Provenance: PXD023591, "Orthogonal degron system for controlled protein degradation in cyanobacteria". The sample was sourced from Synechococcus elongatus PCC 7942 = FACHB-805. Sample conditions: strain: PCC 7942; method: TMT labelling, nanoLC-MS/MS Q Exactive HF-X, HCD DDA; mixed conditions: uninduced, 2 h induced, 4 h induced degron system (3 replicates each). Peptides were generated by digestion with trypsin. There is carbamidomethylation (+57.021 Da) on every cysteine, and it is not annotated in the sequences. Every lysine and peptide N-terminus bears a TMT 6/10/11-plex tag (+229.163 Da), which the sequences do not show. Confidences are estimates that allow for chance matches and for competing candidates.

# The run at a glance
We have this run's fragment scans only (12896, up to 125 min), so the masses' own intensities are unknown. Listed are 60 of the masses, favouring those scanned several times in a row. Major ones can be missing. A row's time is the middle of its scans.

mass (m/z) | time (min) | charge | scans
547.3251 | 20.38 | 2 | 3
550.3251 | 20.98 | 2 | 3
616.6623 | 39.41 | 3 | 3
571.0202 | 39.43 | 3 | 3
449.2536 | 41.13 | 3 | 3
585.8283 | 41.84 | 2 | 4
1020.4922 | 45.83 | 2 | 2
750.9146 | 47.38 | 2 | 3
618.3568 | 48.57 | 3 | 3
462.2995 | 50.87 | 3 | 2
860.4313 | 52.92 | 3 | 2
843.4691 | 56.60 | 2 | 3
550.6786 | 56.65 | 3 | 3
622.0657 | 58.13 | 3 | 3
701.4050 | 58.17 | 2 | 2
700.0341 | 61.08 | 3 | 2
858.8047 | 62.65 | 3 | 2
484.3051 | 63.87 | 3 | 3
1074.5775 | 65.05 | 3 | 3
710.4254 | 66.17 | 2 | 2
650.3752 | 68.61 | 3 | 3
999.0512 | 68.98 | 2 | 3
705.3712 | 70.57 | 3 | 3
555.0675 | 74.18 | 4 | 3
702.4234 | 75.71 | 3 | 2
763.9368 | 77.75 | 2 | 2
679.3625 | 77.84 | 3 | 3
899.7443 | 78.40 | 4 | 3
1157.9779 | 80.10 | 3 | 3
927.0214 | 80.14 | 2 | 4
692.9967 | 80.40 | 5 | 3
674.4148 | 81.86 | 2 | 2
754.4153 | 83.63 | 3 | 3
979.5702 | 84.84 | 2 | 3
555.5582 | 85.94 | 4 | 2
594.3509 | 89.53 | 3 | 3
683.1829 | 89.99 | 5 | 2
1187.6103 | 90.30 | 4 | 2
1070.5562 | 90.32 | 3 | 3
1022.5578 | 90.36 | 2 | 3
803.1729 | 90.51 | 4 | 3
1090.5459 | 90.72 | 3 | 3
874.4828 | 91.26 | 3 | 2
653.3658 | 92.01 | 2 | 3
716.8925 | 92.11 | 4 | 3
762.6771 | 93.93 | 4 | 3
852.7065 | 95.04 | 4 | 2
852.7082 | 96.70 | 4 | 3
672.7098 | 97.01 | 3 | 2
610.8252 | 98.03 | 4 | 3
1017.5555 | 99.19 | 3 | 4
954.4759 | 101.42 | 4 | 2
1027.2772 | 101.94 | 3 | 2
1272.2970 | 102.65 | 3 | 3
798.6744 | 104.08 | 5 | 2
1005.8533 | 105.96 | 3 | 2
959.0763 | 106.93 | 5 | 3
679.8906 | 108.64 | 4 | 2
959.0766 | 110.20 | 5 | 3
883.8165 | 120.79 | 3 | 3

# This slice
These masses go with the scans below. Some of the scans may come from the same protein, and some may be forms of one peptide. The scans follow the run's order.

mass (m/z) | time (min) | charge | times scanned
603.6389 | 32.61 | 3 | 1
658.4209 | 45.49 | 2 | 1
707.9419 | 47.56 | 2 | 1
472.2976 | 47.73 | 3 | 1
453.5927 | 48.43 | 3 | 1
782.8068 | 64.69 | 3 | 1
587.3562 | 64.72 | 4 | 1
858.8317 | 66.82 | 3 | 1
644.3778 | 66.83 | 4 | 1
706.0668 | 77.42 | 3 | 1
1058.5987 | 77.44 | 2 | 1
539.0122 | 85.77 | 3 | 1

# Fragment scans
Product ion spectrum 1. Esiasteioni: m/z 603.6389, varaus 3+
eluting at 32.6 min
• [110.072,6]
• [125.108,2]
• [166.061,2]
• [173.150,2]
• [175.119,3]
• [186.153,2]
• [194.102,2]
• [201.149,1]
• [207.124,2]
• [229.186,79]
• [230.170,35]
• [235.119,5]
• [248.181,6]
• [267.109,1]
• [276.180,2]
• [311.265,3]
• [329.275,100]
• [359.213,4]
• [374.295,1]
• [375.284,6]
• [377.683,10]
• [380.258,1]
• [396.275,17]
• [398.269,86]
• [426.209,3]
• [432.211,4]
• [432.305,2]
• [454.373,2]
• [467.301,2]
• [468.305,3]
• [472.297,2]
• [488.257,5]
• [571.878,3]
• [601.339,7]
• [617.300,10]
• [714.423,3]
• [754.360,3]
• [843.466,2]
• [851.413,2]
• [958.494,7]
Labelled peaks:
- Imm-H, 110.072
- y1, 175.119
- tag ion, 230.170
- b1, 359.213
- y7++, 377.683
- y8++, 426.209
- b2, 472.297
- y5, 488.257
- b3, 601.339
- y6, 617.300
- b4, 714.423
- y7, 754.360
- b5, 843.466
- y8, 851.413
- b6, 958.494
Candidate sequences:
  EIELEDPHENAGAR, probability 0.99
From: Chaperonin GroEL 2 (groEL2, Q5N3T6)

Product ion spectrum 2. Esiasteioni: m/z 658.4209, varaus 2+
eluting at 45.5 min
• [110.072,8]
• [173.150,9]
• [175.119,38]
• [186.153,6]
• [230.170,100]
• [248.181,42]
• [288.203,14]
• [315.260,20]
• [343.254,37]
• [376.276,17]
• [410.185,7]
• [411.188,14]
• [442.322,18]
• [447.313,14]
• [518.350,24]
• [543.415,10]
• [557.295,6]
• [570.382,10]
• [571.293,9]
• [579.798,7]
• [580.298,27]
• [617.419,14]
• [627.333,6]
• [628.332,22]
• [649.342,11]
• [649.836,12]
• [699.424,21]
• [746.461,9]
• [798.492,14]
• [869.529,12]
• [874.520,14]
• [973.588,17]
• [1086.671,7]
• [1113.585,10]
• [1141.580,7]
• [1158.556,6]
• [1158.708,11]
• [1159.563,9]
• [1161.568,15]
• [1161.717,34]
Labelled peaks:
- tag ion, 230.170
- a1, 315.260
- b1, 343.254
- y1, 376.276
- b2, 442.322
- y2, 447.313
- y3, 518.350
- b3, 570.382
- y4, 617.419
- b4, 699.424
- y5, 746.461
- b5, 798.492
- b6, 869.529
- y6, 874.520
- y7, 973.588
Candidate sequences:
  LVQEVAAK, probability 0.99
From: Chaperonin GroEL 2 (groEL2, Q5N3T6)

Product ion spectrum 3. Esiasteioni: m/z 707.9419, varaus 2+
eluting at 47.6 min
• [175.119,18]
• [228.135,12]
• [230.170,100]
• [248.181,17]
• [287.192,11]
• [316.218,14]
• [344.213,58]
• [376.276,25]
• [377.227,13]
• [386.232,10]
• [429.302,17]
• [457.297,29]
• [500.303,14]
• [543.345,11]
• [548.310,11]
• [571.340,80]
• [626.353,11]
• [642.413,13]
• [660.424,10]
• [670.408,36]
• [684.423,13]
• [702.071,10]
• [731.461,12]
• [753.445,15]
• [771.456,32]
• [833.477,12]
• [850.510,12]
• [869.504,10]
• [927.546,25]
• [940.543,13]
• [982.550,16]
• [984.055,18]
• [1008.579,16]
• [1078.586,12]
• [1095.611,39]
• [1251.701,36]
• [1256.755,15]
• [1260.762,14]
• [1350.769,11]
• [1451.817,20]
Labelled peaks:
- tag ion, 230.170
- b1, 287.192
- y1, 376.276
- b3, 500.303
- a4, 543.345
- b4, 571.340
- y4-H2O, 642.413
- y4, 660.424
- b5, 684.423
- y5, 731.461
- b7, 869.504
- b8, 940.543
Candidate sequences:
  GVNALANAVK, probability 0.99
From: Chaperonin GroEL 2 (groEL2, Q5N3T6)
Probably mixed in: NINVTVGVSGTGGGFKR, charge 3, m/z 707.74; its peaks: y1 175.119, b2 457.297, b4 670.408, b5 771.456, y6 850.510, b7 927.546, y8 1008.579, y9 1095.611, y11 1251.701, y12 1350.769, y13 1451.817

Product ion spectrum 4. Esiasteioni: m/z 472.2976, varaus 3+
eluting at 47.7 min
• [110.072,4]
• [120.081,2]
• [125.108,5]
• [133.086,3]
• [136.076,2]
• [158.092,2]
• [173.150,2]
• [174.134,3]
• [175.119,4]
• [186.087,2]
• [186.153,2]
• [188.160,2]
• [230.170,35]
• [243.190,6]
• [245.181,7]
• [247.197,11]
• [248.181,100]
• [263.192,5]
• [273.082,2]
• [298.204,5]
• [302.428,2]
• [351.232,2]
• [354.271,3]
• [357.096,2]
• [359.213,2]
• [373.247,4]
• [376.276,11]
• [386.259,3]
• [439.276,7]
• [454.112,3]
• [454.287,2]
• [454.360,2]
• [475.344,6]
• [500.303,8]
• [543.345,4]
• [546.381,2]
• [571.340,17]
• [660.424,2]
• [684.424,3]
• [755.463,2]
Same neutral mass as scan 3, at another charge and at about the same time. The peaks in common include scan 3's b3, b4, b5, y1 and y4.
Labelled peaks:
- tag ion, 230.170
- y1, 376.276
- b2, 386.259
- y2, 475.344
- b3, 500.303
- a4, 543.345
- y3, 546.381
- b4, 571.340
- y4, 660.424
- b5, 684.424
- b6, 755.463
Candidate sequences:
  GVNALANAVK, probability 0.99
From: Chaperonin GroEL 2 (groEL2, Q5N3T6)

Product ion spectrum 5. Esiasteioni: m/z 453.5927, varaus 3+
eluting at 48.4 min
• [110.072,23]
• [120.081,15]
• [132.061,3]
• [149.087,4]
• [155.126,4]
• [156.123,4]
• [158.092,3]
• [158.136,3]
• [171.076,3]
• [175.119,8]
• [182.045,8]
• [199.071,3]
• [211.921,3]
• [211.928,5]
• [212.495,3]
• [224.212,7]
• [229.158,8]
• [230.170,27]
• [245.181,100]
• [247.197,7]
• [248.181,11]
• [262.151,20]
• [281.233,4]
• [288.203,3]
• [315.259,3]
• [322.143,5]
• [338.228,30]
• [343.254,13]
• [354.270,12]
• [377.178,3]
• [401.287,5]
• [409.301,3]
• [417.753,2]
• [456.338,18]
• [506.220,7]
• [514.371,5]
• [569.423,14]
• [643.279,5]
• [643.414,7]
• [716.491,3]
Labelled peaks:
- Imm-H, 110.072
- Imm-F, 120.081
- y1-NH3, 158.092
- y1, 175.119
- tag ion, 230.170
- y2, 262.151
- a1, 315.259
- y5++, 322.143
- b1, 343.254
- y3, 377.178
- b2, 456.338
- y4, 506.220
- b3, 569.423
- y5, 643.279
- b4, 716.491
Candidate sequences:
  LILFHEDSR, probability 0.99
From: Chaperonin GroEL 2 (groEL2, Q5N3T6)

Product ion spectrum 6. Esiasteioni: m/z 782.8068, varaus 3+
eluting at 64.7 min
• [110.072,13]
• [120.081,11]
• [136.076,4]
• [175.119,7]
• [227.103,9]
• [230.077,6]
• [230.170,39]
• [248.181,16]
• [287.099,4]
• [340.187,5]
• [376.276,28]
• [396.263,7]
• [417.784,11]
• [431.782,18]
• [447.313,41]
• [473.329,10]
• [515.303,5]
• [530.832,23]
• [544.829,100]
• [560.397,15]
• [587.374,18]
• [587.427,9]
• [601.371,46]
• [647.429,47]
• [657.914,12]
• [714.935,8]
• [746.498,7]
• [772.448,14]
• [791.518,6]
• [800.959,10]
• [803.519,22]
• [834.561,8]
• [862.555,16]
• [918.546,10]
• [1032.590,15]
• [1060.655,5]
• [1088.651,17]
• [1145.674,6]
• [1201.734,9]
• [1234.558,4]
Labelled peaks:
- Imm-F, 120.081
- internal PE, 227.103
- internal ND, 230.077
- tag ion, 230.170
- internal NDG, 287.099
- internal PEI, 340.187
- y1, 376.276
- b3++, 396.263
- b4++, 431.782
- y2, 447.313
- b6++, 544.829
- y3, 560.397
- b1, 587.427
- b7++, 601.371
- y4, 647.429
- b8++, 657.914
- b9++, 714.935
- y5, 746.498
- b10++, 772.448
- b3, 791.518
- b11++, 800.959
- y6, 803.519
- a4, 834.561
- b4, 862.555
- y7, 918.546
- y8, 1032.590
- a6, 1060.655
- b6, 1088.651
- y9, 1145.674
- b7, 1201.734
Candidate sequences:
  KFGAPEIINDGVSIAK, probability 0.99
From: Chaperonin GroEL 2 (groEL2, Q5N3T6)

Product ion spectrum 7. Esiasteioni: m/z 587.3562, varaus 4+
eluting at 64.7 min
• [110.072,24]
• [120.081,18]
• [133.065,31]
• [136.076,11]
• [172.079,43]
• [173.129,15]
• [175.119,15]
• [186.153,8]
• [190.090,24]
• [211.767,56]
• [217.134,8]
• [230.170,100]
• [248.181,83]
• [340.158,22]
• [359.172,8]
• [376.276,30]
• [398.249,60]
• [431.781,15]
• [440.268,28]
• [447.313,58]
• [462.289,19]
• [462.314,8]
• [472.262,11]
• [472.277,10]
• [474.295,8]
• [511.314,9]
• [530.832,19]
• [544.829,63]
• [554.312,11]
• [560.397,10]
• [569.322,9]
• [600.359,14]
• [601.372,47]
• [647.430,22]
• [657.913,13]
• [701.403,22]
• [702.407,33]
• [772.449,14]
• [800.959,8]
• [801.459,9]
The same neutral mass as scan 6, in a different charge state and at about the same time. Shared peaks include that scan's b7++, b8++, b10++, b11++, y1, y2, y3 and y4.
Labelled peaks:
- Imm-F, 120.081
- tag ion, 230.170
- y1, 376.276
- b4++, 431.781
- y2, 447.313
- b6++, 544.829
- y3, 560.397
- b7++, 601.372
- y4, 647.430
- b8++, 657.913
- b10++, 772.449
- b11++, 800.959
- b11++ isotope, 801.459
Candidate sequences:
  KFGAPEIINDGVSIAK, probability 0.99
From: Chaperonin GroEL 2 (groEL2, Q5N3T6)

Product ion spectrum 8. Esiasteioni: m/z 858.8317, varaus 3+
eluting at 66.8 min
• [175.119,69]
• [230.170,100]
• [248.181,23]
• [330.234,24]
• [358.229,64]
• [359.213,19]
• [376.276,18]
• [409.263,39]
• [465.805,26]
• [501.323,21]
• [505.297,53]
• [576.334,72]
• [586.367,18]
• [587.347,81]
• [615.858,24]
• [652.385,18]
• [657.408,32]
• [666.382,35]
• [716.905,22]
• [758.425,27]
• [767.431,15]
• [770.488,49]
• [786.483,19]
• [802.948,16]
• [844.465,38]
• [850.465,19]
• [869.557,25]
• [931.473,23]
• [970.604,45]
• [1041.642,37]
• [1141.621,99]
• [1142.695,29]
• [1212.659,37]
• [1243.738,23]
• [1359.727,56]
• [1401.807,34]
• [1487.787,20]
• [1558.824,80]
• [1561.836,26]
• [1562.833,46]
Labelled peaks:
- y1, 175.119
- tag ion, 230.170
- b3++, 409.263
- b4++, 465.805
- b5++, 501.323
- y5, 586.367
- b7++, 587.347
- b8++, 615.858
- y6, 657.408
- b9++, 666.382
- b10++, 716.905
- b11-H2O++, 758.425
- b11++, 767.431
- y7, 770.488
- b12++, 802.948
- b13-H2O++, 844.465
- y8, 869.557
- y9, 970.604
- y10, 1041.642
- y11, 1142.695
- y12, 1243.738
- y14, 1401.807
Candidate sequences:
  TKEIAGDGTTTATVLAQAIVR, probability 0.99
From: Chaperonin GroEL 2 (groEL2, Q5N3T6)

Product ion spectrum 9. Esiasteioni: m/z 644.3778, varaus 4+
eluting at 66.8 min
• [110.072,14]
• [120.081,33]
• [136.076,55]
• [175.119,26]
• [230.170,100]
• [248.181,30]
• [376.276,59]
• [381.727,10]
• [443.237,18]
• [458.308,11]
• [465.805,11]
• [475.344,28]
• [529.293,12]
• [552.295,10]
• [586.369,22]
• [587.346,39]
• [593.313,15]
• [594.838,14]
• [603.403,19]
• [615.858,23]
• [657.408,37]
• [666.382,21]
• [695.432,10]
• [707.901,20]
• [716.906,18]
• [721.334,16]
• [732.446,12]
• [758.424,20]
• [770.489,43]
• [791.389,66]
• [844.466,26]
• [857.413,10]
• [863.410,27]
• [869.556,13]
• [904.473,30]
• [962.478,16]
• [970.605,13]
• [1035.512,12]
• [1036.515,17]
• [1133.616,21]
The same neutral mass as scan 8, in a different charge state and at about the same time. Recurring here: scan 8's b9++, b10++, y1, y5, y6, y7, y8 and y9.
Labelled peaks:
- y1, 175.119
- tag ion, 230.170
- y4, 458.308
- b4++, 465.805
- y5, 586.369
- b7++, 587.346
- b8++, 615.858
- y6, 657.408
- b9++, 666.382
- b10-H2O++, 707.901
- b10++, 716.906
- b11-H2O++, 758.424
- y7, 770.489
- b13-H2O++, 844.466
- y8, 869.556
- y9, 970.605
Candidate sequences:
  TKEIAGDGTTTATVLAQAIVR, probability 0.99
From: Chaperonin GroEL 2 (groEL2, Q5N3T6)
Probably mixed in: ANNFDLMYEQVK, charge 3, m/z 644.01; its peaks: y1 376.276, y2 475.344, b3 529.293, y3 603.403, y4 732.446, b5 791.389, b6 904.473, b7 1035.512

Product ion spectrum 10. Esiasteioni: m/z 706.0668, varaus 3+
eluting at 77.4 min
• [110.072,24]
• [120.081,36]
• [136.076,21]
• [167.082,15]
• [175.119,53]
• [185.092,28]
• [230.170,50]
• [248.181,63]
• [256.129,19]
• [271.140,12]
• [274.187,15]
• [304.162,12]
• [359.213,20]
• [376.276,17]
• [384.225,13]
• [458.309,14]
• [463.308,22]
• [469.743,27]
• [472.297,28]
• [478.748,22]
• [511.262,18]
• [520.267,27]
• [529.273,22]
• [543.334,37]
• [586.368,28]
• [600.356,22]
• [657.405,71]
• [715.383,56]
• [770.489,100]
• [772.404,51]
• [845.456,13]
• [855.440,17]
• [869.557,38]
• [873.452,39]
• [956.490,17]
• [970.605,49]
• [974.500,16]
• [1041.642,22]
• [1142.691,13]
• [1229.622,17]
Relative to scan 8, this peptide measures about 458.29 Da lighter. Shared peaks include that scan's y1, y5, y6, y7, y8, y9, y10 and y11.
Labelled peaks:
- y1, 175.119
- tag ion, 230.170
- internal AQA, 271.140
- y2, 274.187
- b1, 359.213
- internal LAQA, 384.225
- y4, 458.309
- b2, 472.297
- b3, 543.334
- y5, 586.368
- b4, 600.356
- y6, 657.405
- b5, 715.383
- y7, 770.489
- b6, 772.404
- a7, 845.456
- b7-H2O, 855.440
- y8, 869.557
- b7, 873.452
- b8-H2O, 956.490
- y9, 970.605
- b8, 974.500
- y10, 1041.642
- y11, 1142.691
- b11-H2O, 1229.622
Candidate sequences:
  EIAGDGTTTATVLAQAIVR, probability 0.99
From: Chaperonin GroEL 2 (groEL2, Q5N3T6)

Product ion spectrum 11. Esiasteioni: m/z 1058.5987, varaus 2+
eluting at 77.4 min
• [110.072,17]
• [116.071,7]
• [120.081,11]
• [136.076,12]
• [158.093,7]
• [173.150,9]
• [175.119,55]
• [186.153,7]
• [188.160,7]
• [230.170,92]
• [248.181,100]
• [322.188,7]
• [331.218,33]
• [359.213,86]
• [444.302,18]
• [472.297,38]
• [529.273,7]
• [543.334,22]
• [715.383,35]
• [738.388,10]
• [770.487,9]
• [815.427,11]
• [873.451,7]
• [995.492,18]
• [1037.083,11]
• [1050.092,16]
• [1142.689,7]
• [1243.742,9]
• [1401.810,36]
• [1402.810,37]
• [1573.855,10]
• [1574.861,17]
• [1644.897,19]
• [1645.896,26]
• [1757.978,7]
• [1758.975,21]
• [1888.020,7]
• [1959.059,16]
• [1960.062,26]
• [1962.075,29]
Same neutral mass as scan 10, in a different charge state and at about the same time. The peaks in common include scan 10's b1, b2, b3, b5, b7, y1, y7 and y11.
Labelled peaks:
- y1-NH3, 158.093
- y1, 175.119
- tag ion, 230.170
- a1, 331.218
- b1, 359.213
- a2, 444.302
- b2, 472.297
- b3, 543.334
- b5, 715.383
- y7, 770.487
- b7, 873.451
- y11, 1142.689
- y12, 1243.742
- y14, 1401.810
- y14 isotope, 1402.810
- y16, 1573.855
- y16 isotope, 1574.861
- y17, 1644.897
- y17 isotope, 1645.896
- y18, 1757.978
Candidate sequences:
  EIAGDGTTTATVLAQAIVR, probability 0.90
From: Chaperonin GroEL 2 (groEL2, Q5N3T6)

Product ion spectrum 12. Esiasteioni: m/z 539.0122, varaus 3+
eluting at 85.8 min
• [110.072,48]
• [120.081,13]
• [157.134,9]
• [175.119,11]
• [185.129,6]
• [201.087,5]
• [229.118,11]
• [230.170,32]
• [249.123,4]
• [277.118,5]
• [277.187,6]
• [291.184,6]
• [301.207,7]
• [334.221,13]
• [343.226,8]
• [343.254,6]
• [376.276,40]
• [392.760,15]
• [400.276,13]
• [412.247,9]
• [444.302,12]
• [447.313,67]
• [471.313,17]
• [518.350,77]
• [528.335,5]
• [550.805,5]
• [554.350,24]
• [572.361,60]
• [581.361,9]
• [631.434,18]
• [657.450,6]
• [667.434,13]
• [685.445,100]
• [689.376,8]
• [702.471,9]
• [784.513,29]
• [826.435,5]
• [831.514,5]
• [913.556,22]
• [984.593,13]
Labelled peaks:
- internal AI-CO, 157.134
- internal AI, 185.129
- internal EA, 201.087
- internal VE, 229.118
- tag ion, 230.170
- b1, 301.207
- y5-NH3++, 343.226
- y1, 376.276
- b2, 400.276
- y2, 447.313
- b3, 471.313
- y3, 518.350
- b4-H2O, 554.350
- b4, 572.361
- y4, 631.434
- a5, 657.450
- b5-H2O, 667.434
- b5, 685.445
- y5, 702.471
- b6, 784.513
- y6, 831.514
- b7, 913.556
- b8, 984.593
Candidate sequences:
  AVATLVEAIAAK, probability 0.99
From: Chaperonin GroEL 2 (groEL2, Q5N3T6)

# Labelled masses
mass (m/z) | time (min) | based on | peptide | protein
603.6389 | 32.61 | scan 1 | EIELEDPHENAGAR | groEL2
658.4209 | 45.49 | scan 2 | LVQEVAAK | groEL2
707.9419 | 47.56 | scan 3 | GVNALANAVK | groEL2
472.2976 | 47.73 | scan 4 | GVNALANAVK | groEL2
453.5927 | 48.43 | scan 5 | LILFHEDSR | groEL2
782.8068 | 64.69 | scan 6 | KFGAPEIINDGVSIAK | groEL2
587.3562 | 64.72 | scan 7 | KFGAPEIINDGVSIAK | groEL2
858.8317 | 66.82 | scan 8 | TKEIAGDGTTTATVLAQAIVR | groEL2
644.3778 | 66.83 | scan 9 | TKEIAGDGTTTATVLAQAIVR | groEL2
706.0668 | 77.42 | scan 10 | EIAGDGTTTATVLAQAIVR | groEL2
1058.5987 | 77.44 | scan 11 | EIAGDGTTTATVLAQAIVR | groEL2
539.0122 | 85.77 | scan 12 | AVATLVEAIAAK | groEL2

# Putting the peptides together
- Scans 1, 2, 3, 4, 5, 6, 7, 8, 9, 10, 11 and 12: 8 peptides of Chaperonin GroEL 2 (groEL2, Q5N3T6). These scans cover residues 4-12, 18-27, 42-100 and 122-133 of its 555 residues.